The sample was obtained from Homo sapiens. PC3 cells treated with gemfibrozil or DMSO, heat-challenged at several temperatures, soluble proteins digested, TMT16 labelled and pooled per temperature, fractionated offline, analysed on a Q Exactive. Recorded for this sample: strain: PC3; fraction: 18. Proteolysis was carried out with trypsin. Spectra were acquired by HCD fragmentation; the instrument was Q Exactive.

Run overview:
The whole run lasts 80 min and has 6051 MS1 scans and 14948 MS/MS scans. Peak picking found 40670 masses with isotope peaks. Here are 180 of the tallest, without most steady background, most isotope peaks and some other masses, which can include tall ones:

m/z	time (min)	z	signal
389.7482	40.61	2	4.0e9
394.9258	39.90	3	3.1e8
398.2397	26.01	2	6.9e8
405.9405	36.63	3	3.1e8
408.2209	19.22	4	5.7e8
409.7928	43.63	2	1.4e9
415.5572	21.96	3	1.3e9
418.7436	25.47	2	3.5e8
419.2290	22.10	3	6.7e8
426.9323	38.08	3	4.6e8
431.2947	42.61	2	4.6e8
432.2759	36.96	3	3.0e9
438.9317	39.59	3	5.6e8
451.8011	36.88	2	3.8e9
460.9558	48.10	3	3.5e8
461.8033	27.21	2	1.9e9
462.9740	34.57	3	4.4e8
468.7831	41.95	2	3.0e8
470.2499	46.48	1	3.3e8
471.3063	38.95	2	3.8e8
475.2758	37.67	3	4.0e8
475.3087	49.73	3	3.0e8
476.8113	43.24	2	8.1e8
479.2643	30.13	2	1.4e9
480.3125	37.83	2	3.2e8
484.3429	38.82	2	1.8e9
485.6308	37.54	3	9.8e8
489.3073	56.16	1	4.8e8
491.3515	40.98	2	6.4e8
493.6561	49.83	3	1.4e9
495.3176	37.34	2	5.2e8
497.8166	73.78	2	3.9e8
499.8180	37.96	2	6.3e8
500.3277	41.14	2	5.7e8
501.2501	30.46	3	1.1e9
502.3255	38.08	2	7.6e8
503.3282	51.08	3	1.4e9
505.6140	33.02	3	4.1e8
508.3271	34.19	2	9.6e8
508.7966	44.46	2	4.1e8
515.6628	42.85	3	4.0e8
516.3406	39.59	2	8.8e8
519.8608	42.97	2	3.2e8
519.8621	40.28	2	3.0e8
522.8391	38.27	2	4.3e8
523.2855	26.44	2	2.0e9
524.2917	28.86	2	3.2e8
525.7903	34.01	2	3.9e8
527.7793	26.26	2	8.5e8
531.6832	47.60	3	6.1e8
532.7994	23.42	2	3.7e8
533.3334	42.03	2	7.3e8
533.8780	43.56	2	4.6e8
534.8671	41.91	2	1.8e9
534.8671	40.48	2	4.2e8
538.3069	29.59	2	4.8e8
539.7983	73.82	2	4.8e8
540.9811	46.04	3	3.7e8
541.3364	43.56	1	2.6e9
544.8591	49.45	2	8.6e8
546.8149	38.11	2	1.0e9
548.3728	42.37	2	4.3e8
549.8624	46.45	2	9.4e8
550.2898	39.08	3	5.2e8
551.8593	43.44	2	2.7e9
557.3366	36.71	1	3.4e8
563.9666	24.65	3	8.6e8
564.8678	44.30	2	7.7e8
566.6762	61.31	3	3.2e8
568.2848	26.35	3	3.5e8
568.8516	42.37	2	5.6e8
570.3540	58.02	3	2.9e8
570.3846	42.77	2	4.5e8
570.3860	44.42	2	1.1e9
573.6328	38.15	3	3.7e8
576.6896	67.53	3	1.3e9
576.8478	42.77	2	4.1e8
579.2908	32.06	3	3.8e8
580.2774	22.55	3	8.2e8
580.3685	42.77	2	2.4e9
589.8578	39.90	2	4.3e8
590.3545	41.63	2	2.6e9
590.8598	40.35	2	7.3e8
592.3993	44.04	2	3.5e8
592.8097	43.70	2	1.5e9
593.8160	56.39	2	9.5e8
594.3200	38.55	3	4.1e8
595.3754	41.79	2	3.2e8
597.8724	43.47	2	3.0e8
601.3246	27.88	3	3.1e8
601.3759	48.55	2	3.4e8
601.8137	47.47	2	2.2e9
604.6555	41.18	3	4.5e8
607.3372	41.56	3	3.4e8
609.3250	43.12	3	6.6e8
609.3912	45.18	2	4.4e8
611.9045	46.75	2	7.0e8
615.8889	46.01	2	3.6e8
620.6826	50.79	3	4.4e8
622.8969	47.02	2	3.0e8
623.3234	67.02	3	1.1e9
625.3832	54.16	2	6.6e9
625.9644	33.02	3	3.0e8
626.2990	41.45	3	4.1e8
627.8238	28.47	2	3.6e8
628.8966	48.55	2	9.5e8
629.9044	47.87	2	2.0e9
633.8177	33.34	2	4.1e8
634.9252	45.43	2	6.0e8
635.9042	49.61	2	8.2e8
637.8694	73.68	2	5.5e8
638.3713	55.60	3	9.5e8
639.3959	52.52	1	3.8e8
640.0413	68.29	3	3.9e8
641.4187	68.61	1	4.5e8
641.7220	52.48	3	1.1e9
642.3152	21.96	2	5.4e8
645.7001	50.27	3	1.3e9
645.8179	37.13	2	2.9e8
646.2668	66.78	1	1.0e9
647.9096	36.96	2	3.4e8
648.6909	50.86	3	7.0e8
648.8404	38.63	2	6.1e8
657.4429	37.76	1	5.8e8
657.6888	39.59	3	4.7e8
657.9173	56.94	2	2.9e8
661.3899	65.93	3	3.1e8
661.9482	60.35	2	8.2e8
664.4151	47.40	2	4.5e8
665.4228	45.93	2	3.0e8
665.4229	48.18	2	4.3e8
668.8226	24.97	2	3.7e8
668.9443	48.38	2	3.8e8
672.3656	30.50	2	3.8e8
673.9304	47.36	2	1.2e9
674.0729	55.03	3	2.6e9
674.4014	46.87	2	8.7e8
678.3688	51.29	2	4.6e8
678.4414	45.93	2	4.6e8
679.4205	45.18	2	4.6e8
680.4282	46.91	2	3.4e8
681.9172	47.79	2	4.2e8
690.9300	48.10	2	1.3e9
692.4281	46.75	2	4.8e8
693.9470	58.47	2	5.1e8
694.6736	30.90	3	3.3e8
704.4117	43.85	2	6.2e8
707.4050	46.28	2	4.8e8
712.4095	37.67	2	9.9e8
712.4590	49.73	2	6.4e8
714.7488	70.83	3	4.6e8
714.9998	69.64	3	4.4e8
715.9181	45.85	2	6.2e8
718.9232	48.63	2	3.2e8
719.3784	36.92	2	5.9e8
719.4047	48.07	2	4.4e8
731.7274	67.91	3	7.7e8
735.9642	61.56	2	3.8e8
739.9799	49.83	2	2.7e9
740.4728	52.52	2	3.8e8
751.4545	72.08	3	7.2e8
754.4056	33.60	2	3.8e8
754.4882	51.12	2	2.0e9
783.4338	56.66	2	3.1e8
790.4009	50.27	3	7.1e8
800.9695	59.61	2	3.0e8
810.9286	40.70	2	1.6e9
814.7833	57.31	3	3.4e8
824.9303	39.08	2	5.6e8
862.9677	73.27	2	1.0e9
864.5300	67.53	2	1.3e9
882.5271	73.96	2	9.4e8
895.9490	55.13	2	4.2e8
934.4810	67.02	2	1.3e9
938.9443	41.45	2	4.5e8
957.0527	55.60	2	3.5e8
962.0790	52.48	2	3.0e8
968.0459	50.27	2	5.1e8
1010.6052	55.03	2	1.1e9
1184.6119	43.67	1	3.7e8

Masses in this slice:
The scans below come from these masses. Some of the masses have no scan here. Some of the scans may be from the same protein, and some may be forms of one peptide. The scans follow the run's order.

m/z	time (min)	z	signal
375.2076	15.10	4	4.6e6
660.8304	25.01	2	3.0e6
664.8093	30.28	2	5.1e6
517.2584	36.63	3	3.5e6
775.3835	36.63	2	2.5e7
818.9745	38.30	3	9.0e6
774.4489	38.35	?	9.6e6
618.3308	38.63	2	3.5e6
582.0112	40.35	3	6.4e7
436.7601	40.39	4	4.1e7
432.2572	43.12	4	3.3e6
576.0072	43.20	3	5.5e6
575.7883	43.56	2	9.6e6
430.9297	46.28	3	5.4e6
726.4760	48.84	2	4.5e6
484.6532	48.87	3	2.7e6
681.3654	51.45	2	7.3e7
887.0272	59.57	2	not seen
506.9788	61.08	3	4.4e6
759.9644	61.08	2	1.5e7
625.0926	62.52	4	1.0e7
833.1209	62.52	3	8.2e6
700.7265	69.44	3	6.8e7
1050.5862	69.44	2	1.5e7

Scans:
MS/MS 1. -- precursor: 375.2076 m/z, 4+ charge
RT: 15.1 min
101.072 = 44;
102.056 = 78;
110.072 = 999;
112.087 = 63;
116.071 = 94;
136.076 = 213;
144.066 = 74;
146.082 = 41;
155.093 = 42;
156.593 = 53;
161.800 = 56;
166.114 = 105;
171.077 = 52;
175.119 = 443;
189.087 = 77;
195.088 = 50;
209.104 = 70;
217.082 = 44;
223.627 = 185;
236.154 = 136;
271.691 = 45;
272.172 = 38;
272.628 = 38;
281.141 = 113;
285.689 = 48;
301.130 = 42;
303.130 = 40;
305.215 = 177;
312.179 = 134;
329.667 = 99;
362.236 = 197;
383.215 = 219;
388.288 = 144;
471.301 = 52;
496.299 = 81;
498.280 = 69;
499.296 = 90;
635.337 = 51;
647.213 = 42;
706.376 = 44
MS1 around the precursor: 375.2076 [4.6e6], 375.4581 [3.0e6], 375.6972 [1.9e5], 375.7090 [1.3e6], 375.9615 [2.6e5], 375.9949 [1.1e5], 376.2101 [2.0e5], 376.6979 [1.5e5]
Top hit: DTHK(+304.21)SEIAHR [0.99]
Protein: Albumin (ALB, P02769, Bos taurus), a common contaminant
Labelled peaks:
  102.06 imm E
  110.07 imm H
  112.09 imm R-17
  156.59 y2^2
  175.12 y1
  189.09 a2
  209.10 internal AH
  217.08 b2
  305.22 whole tag
  312.18 y2
  383.22 y3
  496.30 y4

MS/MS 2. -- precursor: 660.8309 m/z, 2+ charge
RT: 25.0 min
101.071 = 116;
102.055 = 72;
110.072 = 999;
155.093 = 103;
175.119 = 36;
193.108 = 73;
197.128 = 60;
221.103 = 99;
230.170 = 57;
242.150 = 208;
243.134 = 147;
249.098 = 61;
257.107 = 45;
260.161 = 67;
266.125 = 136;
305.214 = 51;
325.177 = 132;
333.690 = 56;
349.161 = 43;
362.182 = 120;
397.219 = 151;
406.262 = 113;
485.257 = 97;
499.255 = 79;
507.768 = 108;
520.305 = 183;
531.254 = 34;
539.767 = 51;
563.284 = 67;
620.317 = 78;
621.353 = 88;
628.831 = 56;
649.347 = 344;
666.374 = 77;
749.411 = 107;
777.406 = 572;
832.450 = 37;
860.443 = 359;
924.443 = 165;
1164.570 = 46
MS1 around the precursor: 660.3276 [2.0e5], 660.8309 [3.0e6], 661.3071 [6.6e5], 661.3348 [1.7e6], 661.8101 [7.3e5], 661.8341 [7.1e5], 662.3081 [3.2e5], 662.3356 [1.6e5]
Top hit: (+304.21)-TNEQM(+15.99)HQL [0.99]
Protein: Annexin A6 (ANXA6, P08133)
Labelled peaks:
  101.07 imm Q
  102.06 imm E
  110.07 imm H
  242.15 y2-18
  243.13 y2-17
  260.16 y2
  266.13 internal HQ
  305.21 whole tag
  397.22 y3
  406.26 b1
  520.31 b2
  531.25 b6^2
  621.35 a3
  628.83 p-64^2
  649.35 b3
  749.41 a4
  777.41 b4
  860.44 b5-64
  924.44 b5

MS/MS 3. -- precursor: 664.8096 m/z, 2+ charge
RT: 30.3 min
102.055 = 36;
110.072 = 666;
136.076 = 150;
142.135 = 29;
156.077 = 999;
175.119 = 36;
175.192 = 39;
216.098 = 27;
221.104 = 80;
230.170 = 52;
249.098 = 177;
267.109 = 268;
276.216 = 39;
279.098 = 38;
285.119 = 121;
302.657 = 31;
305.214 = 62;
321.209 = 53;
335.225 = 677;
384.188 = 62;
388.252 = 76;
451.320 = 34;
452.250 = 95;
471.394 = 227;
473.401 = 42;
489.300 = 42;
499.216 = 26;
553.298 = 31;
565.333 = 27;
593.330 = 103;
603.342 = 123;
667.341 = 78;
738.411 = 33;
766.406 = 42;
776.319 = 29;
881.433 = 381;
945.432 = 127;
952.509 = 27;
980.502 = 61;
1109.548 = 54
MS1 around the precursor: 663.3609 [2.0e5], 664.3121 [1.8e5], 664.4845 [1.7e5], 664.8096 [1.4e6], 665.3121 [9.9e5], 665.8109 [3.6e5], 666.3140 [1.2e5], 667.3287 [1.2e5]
Top hit: (+304.21)-M(+15.99)TNYDVEH [0.99]
Protein: Annexin A6 (ANXA6, P08133)
Labelled peaks:
  102.06 imm E
  110.07 imm H
  136.08 imm Y
  156.08 y1
  216.10 internal TN
  267.11 y2-18
  279.10 internal YD
  285.12 y2
  305.21 whole tag
  384.19 y3
  452.25 b1
  489.30 b2-64
  499.22 y4
  553.30 b2
  603.34 b3-64
  667.34 b3
  766.41 b4-64
  776.32 y6
  881.43 b5-64
  945.43 b5
  980.50 b6-64
  1109.55 b7-64

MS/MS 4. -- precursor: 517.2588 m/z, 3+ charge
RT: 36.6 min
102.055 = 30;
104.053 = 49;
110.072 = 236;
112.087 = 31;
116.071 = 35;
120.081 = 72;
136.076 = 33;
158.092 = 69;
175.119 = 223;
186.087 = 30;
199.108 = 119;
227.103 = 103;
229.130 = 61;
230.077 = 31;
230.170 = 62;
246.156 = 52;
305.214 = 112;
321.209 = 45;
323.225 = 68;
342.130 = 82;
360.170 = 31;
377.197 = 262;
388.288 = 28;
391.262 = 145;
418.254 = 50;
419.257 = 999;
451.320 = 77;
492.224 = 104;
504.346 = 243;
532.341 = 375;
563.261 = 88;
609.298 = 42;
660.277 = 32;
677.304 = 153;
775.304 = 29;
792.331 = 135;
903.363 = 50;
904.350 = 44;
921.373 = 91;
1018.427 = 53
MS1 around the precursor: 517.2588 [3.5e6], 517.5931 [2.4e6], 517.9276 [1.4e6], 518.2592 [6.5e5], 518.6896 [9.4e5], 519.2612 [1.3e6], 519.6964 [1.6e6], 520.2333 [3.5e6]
Top hit: (+304.21)-NIPEDNADMAR [0.99]
Protein: Bifunctional purine biosynthesis protein ATIC (ATIC, P31939)
Labelled peaks:
  102.06 imm E
  104.05 imm M
  112.09 imm R-17
  158.09 y1-17
  175.12 y1
  186.09 internal NA
  199.11 internal PE-28
  227.10 internal PE
  229.13 y2-17
  230.08 internal DN
  246.16 y2
  305.21 whole tag
  342.13 internal PED
  360.17 y3-17
  377.20 y3
  391.26 a1
  419.26 b1
  492.22 y4
  504.35 a2
  532.34 b2
  563.26 y5
  660.28 y6-17
  677.30 y6
  775.30 y7-17
  792.33 y7
  903.36 y8-18
  904.35 y8-17
  921.37 y8
  1018.43 y9

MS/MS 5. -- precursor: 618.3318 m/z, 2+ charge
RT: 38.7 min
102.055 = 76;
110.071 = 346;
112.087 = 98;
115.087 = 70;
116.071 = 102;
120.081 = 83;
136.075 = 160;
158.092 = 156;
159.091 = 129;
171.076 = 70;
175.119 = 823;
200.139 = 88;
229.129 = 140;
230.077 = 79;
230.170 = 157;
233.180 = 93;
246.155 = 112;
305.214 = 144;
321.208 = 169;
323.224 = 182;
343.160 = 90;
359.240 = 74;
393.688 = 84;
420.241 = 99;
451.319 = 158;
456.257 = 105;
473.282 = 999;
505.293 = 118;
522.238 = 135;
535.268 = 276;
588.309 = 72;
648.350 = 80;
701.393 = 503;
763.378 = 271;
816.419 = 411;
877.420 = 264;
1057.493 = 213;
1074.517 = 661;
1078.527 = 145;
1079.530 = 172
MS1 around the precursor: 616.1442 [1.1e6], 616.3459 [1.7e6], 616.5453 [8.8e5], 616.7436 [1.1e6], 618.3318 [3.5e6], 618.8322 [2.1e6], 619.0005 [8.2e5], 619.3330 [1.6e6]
Top hit: (+304.21)-DDIDNIAR [0.99]
Protein: SWI/SNF-related matrix-associated actin-dependent regulator of chromatin subfamily A member 1 (SMARCA1, P28370)
Labelled peaks:
  112.09 imm R-17
  158.09 y1-17
  175.12 y1
  229.13 y2-17
  230.08 internal DN
  246.16 y2
  305.21 whole tag
  343.16 internal IDN
  359.24 y3
  420.24 b1
  456.26 y4-17
  473.28 y4
  535.27 b2
  588.31 y5
  648.35 b3
  701.39 y6
  763.38 b4
  816.42 y7
  877.42 b5

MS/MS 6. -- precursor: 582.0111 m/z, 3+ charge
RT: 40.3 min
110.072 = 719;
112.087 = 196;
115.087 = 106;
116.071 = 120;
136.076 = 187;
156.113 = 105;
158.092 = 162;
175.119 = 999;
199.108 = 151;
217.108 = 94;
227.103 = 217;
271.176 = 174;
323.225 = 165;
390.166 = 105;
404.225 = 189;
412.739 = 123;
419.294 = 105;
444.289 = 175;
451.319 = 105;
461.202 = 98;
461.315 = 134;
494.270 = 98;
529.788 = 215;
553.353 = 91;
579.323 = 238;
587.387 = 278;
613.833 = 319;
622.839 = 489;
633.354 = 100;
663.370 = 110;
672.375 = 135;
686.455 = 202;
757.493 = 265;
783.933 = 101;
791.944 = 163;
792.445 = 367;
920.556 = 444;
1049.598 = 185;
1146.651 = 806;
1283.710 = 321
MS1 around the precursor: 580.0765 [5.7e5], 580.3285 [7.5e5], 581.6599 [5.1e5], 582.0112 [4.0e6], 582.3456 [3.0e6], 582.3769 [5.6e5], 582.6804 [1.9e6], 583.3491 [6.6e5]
Top hit: (+304.21)-RHPEYAVSVLLR [0.99]
Protein: Albumin (ALB, P02769, Bos taurus), a common contaminant
Labelled peaks:
  110.07 imm H
  112.09 imm R-17
  136.08 imm Y
  158.09 y1-17
  175.12 y1
  199.11 internal PE-28
  227.10 internal PE
  271.18 y2-17
  390.17 internal PEY
  404.23 b4-17^2
  412.74 b4^2
  461.20 internal PEYA
  461.32 b1
  494.27 b5^2
  529.79 b6^2
  579.32 b7^2
  587.39 y5
  613.83 b8-18^2
  622.84 b8^2
  633.35 y11-18^2
  663.37 b9-18^2
  672.38 b9^2
  686.46 y6
  757.49 y7
  920.56 y8
  1049.60 y9
  1146.65 y10
  1283.71 y11

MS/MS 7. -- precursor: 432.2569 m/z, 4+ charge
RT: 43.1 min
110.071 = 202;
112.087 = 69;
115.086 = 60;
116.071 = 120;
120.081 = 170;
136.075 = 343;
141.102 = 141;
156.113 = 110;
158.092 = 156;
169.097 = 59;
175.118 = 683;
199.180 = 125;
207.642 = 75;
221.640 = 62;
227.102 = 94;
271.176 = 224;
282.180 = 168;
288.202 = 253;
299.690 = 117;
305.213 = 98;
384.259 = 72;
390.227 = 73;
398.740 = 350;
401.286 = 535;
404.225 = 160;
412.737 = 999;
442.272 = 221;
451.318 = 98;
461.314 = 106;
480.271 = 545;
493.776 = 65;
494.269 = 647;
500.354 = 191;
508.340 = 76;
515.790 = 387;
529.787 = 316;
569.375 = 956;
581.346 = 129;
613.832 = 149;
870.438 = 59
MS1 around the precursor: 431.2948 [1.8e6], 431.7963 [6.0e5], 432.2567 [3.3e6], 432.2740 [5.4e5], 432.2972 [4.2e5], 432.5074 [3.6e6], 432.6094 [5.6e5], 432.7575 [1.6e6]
Compared with scan 6, the neutral mass is about 18.01 Da lighter. Shared peaks include scan 6's b1, b4^2, b5^2, b6^2 and y1. Shifted by that mass, divided by the ion's charge: scan 6's b8^2 to 613.83, y5 to 569.38.
Top hit: (+304.21)-RHPEYAVS(-18.01)VLLR [0.90]
Protein: Albumin (ALB, P02769, Bos taurus), a common contaminant
Labelled peaks:
  110.07 imm H
  112.09 imm R-17
  136.08 imm Y
  141.10 internal VS(-18.01)-28
  158.09 y1-17
  169.10 internal VS(-18.01)
  175.12 y1
  227.10 internal PE
  271.18 y2-17
  282.18 internal S(-18.01)VL
  288.20 y2
  299.69 b2^2
  305.21 whole tag
  384.26 y3-17
  401.29 y3
  404.23 b4-17^2
  412.74 b4^2
  461.31 b1
  480.27 b10^3
  494.27 b5^2
  500.35 y4
  529.79 b6^2
  569.38 y5
  581.35 b2-17
  613.83 b8^2

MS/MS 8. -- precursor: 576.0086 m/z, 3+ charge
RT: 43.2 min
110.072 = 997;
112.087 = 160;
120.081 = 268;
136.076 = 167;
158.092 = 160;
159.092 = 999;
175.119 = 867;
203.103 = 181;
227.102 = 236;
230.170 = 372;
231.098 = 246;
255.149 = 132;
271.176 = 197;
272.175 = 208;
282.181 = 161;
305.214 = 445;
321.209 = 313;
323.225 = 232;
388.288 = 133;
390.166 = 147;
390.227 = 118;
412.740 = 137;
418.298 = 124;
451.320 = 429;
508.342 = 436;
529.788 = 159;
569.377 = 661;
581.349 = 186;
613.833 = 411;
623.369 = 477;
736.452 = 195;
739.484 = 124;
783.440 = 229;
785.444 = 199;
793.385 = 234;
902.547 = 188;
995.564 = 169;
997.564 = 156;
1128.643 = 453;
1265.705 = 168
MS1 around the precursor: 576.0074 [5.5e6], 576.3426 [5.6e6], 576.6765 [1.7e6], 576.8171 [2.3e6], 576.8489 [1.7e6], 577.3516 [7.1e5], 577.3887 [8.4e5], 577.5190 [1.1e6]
The same neutral mass as scan 7, in a different charge state and at about the same time. Shared peaks include that scan's b4^2, b6^2, b8^2, y1 and y5.
Top hit: (+304.21)-RHPEYAVS(-18.01)VLLR [0.90]
Protein: Albumin (ALB, P02769, Bos taurus), a common contaminant
Labelled peaks:
  110.07 imm H
  112.09 imm R-17
  136.08 imm Y
  158.09 y1-17
  175.12 y1
  227.10 internal PE
  271.18 y2-17
  282.18 internal S(-18.01)VL
  305.21 whole tag
  390.17 internal PEY
  412.74 b4^2
  529.79 b6^2
  569.38 y5
  581.35 b2-17
  613.83 b8^2
  739.48 y7
  902.55 y8
  1128.64 y10
  1265.71 y11

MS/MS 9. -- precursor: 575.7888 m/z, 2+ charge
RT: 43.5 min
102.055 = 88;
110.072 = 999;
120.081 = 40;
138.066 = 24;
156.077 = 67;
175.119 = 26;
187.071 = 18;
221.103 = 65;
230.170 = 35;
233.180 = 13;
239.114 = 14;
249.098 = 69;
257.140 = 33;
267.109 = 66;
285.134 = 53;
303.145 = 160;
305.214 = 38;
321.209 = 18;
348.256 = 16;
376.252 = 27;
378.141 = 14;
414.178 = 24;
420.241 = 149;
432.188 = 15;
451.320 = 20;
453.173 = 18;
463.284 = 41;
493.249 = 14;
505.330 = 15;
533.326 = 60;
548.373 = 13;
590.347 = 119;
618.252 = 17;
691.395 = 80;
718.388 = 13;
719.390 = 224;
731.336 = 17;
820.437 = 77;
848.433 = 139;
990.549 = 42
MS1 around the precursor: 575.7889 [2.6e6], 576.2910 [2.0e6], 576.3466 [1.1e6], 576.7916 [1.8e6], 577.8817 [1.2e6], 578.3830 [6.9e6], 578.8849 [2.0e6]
Top hit: (+304.21)-DLGEEHF [0.99]
Protein: Albumin (ALB, P02769, Bos taurus), a common contaminant
Labelled peaks:
  102.06 imm E
  110.07 imm H
  120.08 imm F
  187.07 internal GE
  239.11 internal EH-28
  249.10 internal EH-18
  267.11 internal EH
  285.13 y2-18
  303.15 y2
  305.21 whole tag
  414.18 y3-18
  420.24 b1
  432.19 y3
  453.17 internal GEEH
  493.25 b6^2
  505.33 a2
  533.33 b2
  590.35 b3
  618.25 y5
  691.40 a4
  719.39 b4
  731.34 y6
  820.44 a5
  848.43 b5

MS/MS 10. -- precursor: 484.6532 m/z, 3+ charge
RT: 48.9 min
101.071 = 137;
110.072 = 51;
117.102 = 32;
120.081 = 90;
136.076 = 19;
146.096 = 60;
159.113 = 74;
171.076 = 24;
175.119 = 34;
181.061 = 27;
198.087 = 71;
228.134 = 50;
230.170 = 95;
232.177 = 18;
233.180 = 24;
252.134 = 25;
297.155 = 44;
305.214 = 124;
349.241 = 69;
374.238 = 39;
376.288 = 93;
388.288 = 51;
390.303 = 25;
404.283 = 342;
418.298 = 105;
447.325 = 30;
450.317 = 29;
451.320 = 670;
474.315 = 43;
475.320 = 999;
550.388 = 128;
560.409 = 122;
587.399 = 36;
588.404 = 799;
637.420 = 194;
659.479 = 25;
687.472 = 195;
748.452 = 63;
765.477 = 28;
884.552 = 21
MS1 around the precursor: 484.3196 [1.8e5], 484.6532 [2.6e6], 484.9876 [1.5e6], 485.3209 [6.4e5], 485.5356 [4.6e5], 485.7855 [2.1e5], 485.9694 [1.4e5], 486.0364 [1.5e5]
Top hit: (+304.21)-VAIVQSVK(+304.21) [0.99]
Protein: Annexin A6 (ANXA6, P08133)
Labelled peaks:
  101.07 imm Q
  228.13 internal VQ
  305.21 whole tag
  374.24 y4-18^2
  376.29 a1
  404.28 b1
  447.33 a2
  451.32 y1
  475.32 b2
  550.39 y2
  560.41 a3
  588.40 b3
  637.42 y3
  659.48 a4
  687.47 b4
  748.45 y4-17
  765.48 y4
  884.55 b6-18

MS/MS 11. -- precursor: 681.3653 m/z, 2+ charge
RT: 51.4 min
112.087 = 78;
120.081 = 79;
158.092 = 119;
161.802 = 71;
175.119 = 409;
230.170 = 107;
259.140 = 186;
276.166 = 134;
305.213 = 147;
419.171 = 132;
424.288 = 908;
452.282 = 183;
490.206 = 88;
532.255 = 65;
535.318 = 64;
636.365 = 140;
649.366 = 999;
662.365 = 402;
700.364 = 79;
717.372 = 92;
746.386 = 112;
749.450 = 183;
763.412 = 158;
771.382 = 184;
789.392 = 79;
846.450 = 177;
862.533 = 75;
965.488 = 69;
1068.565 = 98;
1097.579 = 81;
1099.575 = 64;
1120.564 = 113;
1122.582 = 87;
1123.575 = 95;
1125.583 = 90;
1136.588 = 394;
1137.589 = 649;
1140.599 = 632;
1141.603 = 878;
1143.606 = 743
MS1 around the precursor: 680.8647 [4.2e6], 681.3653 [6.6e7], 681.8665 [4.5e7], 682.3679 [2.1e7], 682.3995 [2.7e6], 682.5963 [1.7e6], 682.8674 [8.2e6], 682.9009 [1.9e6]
Top hit: (+304.21)-FM(+15.99)TILC(+57.02)TR [0.99]
Protein: Annexin A6 (ANXA6, P08133)
Labelled peaks:
  112.09 imm R-17
  120.08 imm F
  158.09 y1-17
  175.12 y1
  259.14 y2-17
  276.17 y2
  305.21 whole tag
  419.17 y3-17
  424.29 a1
  452.28 b1
  532.26 y4-17
  535.32 b2-64
  636.37 b3-64
  649.37 p-64^2
  662.37 y5
  700.36 b3
  746.39 y6-17
  749.45 b4-64
  763.41 y6
  846.45 y7-64
  862.53 b5-64

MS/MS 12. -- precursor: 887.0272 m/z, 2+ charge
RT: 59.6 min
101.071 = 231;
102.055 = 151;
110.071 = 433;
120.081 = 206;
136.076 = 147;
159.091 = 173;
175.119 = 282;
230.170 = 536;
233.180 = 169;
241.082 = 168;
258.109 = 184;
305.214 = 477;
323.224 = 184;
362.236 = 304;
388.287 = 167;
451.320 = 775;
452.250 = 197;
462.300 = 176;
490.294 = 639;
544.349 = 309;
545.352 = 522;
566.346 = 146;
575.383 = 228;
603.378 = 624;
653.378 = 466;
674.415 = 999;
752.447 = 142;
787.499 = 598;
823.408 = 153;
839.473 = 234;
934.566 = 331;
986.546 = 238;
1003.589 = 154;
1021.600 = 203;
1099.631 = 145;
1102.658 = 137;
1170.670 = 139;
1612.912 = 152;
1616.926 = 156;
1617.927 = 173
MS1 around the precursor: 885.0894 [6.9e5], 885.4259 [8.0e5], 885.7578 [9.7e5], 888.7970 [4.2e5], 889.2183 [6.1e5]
Top hit: (+304.21)-GQLALFSVSDK(+304.21) [0.99]
Protein: Bifunctional purine biosynthesis protein ATIC (ATIC, P31939)
Labelled peaks:
  101.07 imm Q
  120.08 imm F
  305.21 whole tag
  362.24 b1
  451.32 y1
  462.30 a2
  490.29 b2
  566.35 y2
  575.38 a3
  603.38 b3
  653.38 y3
  674.42 b4
  752.45 y4
  787.50 b5
  839.47 y5
  934.57 b6
  986.55 y6
  1003.59 b7-18
  1021.60 b7
  1099.63 y7
  1102.66 b8-18
  1170.67 y8

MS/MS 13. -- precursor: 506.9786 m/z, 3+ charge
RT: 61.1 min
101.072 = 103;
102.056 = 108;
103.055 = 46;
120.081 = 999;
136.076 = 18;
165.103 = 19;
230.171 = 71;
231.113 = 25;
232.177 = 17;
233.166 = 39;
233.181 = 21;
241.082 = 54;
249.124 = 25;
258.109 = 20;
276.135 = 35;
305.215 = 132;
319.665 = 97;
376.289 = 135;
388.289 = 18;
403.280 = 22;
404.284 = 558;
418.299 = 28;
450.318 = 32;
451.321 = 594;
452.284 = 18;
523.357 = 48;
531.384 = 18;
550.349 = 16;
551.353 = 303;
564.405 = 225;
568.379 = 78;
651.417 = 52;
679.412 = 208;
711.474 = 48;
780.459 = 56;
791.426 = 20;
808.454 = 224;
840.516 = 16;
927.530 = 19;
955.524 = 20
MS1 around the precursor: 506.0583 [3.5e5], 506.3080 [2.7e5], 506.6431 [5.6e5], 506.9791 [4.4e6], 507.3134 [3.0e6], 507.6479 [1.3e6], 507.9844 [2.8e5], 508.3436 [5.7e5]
Top hit: (+304.21)-VFQEFIK(+304.21) [0.99]
Protein: Annexin A6 (ANXA6, P08133)
Labelled peaks:
  101.07 imm Q
  102.06 imm E
  120.08 imm F
  258.11 internal QE
  276.14 internal FQ
  305.22 whole tag
  376.29 a1
  404.28 b1
  451.32 y1
  523.36 a2
  551.35 b2
  564.41 y2
  651.42 a3
  679.41 b3
  711.47 y3
  780.46 a4
  791.43 b4-17
  808.45 b4
  840.52 y4
  927.53 a5
  955.52 b5

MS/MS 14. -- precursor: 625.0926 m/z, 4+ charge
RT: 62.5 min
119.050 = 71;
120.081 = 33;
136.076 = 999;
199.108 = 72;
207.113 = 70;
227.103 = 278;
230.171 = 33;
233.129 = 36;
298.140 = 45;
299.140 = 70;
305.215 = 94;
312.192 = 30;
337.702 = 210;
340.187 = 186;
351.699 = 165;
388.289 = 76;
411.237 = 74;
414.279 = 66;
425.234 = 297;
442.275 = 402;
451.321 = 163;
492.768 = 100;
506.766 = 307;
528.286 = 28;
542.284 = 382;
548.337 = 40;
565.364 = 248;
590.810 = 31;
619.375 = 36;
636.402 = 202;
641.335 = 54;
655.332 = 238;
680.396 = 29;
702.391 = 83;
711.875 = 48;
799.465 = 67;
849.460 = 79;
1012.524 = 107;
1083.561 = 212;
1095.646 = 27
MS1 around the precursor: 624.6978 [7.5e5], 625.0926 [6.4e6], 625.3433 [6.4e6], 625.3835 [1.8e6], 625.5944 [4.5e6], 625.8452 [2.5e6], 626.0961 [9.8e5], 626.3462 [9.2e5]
Top hit: (+304.21)-HPYFYAPELLYYANK(+304.21) [0.99]
Protein: Albumin (ALB, P02769, Bos taurus), a common contaminant
Labelled peaks:
  120.08 imm F
  136.08 imm Y
  199.11 internal PE-28
  227.10 internal PE
  298.14 internal APE
  305.22 whole tag
  340.19 internal PEL
  351.70 b3^2
  414.28 a1
  425.23 b4^2
  442.28 b1
  451.32 y1
  506.77 b5^2
  542.28 b6^2
  548.34 y2-17
  565.36 y2
  590.81 b7^2
  619.38 y3-17
  636.40 y3
  655.33 b8^2
  702.39 b3
  711.88 b9^2
  799.47 y4
  849.46 b4
  1012.52 b5
  1083.56 b6

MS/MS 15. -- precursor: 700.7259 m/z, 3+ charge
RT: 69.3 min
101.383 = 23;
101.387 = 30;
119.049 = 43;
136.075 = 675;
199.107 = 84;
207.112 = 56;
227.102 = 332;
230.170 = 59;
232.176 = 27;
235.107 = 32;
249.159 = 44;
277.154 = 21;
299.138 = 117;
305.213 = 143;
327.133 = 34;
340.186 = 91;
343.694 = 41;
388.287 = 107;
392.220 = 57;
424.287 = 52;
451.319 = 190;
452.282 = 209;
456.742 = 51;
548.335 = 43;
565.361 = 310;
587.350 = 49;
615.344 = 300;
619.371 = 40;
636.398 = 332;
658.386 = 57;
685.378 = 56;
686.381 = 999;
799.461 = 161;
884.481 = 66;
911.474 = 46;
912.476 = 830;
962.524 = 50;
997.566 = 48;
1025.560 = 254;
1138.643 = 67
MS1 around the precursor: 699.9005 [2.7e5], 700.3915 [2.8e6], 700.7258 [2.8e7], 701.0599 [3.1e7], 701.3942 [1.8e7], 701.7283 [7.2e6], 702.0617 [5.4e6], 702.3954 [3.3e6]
Compared with scan 14, the neutral mass is about 397.19 Da lighter. Recurring here: scan 14's y1, y2, y3 and y4. Moved by the same mass: scan 14's b4 to 452.28 (b1 here), b5 to 615.34 (b2 here), b6 to 686.38 (b3 here).
Top hit: (+304.21)-FYAPELLYYANK(+304.21) [0.99]
Protein: Albumin (ALB, P02769, Bos taurus), a common contaminant
Labelled peaks:
  136.08 imm Y
  199.11 internal PE-28
  207.11 internal YA-28
  227.10 internal PE
  235.11 internal YA
  249.16 internal LY-28
  277.15 internal LY
  299.14 internal YY-28
  305.21 whole tag
  327.13 internal YY
  340.19 internal PEL
  424.29 a1
  451.32 y1
  452.28 b1
  548.34 y2-17
  565.36 y2
  587.35 a2
  615.34 b2
  619.37 y3-17
  636.40 y3
  658.39 a3
  686.38 b3
  799.46 y4
  884.48 a5
  912.48 b5
  962.52 y5
  997.57 a6
  1025.56 b6
  1138.64 b7

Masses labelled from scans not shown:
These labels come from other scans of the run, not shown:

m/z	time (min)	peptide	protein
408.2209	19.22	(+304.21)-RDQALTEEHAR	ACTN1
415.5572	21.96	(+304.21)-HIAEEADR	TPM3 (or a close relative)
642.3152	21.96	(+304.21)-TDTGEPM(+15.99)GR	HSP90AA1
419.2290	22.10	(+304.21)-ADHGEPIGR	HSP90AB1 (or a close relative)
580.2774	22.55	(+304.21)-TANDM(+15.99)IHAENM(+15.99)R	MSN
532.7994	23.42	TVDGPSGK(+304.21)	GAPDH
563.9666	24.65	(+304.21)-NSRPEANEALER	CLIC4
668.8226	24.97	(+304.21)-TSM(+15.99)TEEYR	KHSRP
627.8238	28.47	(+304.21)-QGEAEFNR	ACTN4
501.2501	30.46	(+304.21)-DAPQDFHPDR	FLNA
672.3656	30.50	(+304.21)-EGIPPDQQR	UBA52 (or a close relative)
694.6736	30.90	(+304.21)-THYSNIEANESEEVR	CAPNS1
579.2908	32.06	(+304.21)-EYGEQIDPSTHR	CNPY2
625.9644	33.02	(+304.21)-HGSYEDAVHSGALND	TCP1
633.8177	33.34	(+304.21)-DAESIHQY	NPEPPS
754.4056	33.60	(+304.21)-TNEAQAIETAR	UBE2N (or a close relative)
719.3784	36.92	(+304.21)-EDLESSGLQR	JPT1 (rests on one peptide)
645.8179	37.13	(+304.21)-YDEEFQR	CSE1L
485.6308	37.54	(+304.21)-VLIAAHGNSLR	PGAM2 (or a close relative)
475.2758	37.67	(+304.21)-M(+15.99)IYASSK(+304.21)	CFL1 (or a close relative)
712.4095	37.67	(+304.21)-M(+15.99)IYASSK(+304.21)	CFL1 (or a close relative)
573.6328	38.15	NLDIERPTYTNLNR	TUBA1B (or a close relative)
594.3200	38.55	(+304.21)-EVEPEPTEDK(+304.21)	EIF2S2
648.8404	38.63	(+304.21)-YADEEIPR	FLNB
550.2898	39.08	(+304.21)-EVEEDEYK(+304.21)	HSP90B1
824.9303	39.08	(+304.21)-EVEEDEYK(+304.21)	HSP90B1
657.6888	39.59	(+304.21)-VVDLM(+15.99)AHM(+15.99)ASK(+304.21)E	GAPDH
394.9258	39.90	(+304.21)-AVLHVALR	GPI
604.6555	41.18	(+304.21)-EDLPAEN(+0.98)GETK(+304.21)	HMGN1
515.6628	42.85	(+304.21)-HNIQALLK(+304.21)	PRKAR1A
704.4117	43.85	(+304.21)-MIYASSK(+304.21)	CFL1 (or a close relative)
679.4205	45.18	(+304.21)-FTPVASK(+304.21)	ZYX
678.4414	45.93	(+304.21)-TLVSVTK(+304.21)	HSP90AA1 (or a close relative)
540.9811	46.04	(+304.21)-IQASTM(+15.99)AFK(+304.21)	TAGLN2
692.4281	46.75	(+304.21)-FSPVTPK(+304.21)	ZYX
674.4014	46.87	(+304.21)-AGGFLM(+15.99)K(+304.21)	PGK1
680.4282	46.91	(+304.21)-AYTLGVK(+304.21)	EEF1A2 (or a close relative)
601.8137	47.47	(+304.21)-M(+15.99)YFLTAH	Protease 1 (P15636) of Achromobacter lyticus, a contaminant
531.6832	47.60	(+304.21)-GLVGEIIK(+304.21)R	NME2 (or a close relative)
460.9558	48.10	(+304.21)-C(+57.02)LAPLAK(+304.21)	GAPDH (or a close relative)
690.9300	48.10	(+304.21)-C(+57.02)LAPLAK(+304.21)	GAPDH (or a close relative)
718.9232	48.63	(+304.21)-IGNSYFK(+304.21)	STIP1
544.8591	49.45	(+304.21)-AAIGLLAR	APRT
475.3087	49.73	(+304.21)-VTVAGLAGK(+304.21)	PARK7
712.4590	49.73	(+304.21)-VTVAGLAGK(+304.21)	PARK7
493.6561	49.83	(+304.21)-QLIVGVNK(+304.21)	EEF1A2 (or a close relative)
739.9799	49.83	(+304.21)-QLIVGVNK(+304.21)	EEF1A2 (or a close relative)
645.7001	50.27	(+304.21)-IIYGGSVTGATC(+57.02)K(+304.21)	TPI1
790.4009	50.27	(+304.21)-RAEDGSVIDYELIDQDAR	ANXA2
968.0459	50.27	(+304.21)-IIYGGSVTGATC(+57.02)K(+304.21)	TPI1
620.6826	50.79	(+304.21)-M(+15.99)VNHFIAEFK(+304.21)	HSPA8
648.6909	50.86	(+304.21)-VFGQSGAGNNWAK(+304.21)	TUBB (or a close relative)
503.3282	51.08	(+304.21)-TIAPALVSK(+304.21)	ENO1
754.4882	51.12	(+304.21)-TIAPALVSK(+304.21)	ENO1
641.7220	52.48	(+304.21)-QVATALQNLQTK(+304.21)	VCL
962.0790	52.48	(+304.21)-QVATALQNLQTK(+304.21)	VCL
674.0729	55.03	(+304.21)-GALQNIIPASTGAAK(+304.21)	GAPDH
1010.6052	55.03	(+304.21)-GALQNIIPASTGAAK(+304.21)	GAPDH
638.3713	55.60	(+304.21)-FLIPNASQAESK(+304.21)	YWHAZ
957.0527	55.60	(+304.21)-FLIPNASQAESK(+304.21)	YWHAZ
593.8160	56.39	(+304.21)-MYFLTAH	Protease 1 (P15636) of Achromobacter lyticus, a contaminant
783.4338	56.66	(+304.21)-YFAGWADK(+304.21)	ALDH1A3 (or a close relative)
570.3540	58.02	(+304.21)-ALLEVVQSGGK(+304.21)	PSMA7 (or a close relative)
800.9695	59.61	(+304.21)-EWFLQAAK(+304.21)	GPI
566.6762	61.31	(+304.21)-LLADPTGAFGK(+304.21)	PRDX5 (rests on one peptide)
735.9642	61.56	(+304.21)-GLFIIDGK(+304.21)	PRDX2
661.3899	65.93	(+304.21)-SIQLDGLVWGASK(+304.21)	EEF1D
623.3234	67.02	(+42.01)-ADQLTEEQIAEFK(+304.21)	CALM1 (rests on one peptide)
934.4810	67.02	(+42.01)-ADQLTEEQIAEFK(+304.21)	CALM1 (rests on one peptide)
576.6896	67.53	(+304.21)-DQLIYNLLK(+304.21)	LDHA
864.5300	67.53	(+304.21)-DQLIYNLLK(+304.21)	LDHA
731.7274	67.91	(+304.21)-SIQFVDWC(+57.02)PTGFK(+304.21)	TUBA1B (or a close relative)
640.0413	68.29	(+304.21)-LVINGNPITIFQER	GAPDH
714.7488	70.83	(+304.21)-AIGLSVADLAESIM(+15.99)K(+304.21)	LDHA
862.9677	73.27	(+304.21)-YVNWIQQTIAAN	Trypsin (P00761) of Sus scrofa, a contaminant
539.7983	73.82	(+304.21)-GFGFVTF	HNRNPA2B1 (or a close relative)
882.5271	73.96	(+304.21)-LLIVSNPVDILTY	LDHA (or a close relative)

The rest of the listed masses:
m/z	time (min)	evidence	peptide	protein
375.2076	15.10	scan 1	DTHK(+304.21)SEIAHR	ALB of Bos taurus, a contaminant
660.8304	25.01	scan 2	(+304.21)-TNEQM(+15.99)HQL	ANXA6
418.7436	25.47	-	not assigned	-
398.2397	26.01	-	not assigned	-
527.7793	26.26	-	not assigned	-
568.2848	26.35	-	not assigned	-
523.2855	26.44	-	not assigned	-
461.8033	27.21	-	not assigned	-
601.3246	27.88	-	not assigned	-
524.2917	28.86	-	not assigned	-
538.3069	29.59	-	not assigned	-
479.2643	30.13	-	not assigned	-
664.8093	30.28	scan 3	(+304.21)-M(+15.99)TNYDVEH	ANXA6
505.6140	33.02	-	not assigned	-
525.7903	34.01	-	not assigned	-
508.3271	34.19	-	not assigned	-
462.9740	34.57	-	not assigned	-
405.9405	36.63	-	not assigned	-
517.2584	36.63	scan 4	(+304.21)-NIPEDNADMAR	ATIC
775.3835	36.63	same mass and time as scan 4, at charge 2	(+304.21)-NIPEDNADMAR	ATIC
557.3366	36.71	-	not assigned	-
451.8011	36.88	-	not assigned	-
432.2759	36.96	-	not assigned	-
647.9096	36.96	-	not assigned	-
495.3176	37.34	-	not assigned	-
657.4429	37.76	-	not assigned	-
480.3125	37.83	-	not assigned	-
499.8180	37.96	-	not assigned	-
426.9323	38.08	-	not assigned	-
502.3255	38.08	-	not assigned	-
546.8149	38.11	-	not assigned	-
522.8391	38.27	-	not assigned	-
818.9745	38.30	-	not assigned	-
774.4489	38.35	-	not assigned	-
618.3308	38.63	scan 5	(+304.21)-DDIDNIAR	SMARCA1
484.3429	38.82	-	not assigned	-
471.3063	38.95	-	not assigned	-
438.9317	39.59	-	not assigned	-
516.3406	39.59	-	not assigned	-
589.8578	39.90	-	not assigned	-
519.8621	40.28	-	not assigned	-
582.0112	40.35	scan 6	(+304.21)-RHPEYAVSVLLR	ALB of Bos taurus, a contaminant
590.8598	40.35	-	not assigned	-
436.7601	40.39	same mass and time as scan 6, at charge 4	(+304.21)-RHPEYAVSVLLR	ALB of Bos taurus, a contaminant
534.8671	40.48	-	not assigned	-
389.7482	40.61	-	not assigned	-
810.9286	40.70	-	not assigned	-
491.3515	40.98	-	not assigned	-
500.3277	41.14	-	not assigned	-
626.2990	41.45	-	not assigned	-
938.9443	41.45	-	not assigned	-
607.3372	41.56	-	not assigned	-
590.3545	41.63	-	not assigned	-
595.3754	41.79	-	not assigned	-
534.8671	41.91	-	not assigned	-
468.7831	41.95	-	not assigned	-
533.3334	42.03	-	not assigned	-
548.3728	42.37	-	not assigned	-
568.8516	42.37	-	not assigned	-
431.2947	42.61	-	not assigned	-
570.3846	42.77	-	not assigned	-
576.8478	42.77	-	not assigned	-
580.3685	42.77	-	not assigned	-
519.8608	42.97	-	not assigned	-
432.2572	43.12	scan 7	(+304.21)-RHPEYAVS(-18.01)VLLR	ALB of Bos taurus, a contaminant
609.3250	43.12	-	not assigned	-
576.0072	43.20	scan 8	(+304.21)-RHPEYAVS(-18.01)VLLR	ALB of Bos taurus, a contaminant
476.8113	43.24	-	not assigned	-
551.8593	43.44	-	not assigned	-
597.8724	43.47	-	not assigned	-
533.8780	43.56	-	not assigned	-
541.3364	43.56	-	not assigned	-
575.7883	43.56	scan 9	(+304.21)-DLGEEHF	ALB of Bos taurus, a contaminant
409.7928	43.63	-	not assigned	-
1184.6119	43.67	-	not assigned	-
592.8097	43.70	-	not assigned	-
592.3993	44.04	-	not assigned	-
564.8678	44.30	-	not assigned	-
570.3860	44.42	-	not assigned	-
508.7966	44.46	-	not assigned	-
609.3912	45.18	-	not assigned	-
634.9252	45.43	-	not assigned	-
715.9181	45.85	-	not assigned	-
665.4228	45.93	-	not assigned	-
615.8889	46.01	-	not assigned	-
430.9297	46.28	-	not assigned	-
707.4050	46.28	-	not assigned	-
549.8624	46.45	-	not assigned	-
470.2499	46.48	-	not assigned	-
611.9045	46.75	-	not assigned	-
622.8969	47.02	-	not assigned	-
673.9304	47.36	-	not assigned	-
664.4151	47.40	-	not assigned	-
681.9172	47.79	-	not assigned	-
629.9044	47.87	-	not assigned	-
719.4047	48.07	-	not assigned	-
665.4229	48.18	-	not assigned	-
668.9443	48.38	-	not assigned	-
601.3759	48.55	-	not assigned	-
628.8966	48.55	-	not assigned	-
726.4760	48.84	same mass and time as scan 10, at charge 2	(+304.21)-VAIVQSVK(+304.21)	ANXA6
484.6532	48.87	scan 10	(+304.21)-VAIVQSVK(+304.21)	ANXA6
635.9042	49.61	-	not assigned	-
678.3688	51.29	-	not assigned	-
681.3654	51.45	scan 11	(+304.21)-FM(+15.99)TILC(+57.02)TR	ANXA6
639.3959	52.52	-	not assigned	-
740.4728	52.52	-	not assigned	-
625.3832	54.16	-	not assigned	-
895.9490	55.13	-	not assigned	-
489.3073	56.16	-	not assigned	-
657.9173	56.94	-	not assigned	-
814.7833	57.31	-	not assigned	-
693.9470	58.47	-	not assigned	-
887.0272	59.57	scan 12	(+304.21)-GQLALFSVSDK(+304.21)	ATIC
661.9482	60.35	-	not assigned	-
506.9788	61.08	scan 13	(+304.21)-VFQEFIK(+304.21)	ANXA6
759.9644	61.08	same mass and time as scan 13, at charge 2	(+304.21)-VFQEFIK(+304.21)	ANXA6
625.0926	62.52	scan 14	(+304.21)-HPYFYAPELLYYANK(+304.21)	ALB of Bos taurus, a contaminant
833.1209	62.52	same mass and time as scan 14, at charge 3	(+304.21)-HPYFYAPELLYYANK(+304.21)	ALB of Bos taurus, a contaminant
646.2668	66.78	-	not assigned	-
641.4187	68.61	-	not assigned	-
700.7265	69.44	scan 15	(+304.21)-FYAPELLYYANK(+304.21)	ALB of Bos taurus, a contaminant
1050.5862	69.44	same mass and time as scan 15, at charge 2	(+304.21)-FYAPELLYYANK(+304.21)	ALB of Bos taurus, a contaminant
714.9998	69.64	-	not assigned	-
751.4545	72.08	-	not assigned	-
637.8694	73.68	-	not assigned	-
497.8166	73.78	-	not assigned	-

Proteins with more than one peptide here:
- Scans 1, 6, 7, 8, 9, 14 and 15: 5 peptides of Albumin (ALB, P02769, Bos taurus), a common contaminant. These scans cover residues 25-34, 37-43, 169-183 and 360-371 of its 607 residues.
- Scans 2, 3, 10, 11 and 13: 5 peptides of Annexin A6 (ANXA6, P08133). These scans cover residues 123-130, 547-554, 562-576 and 591-598 of its 673 residues.
- Scans 4 and 12: 2 peptides of Bifunctional purine biosynthesis protein ATIC (ATIC, P31939). These scans cover residues 4-14 and 80-90 of its 592 residues.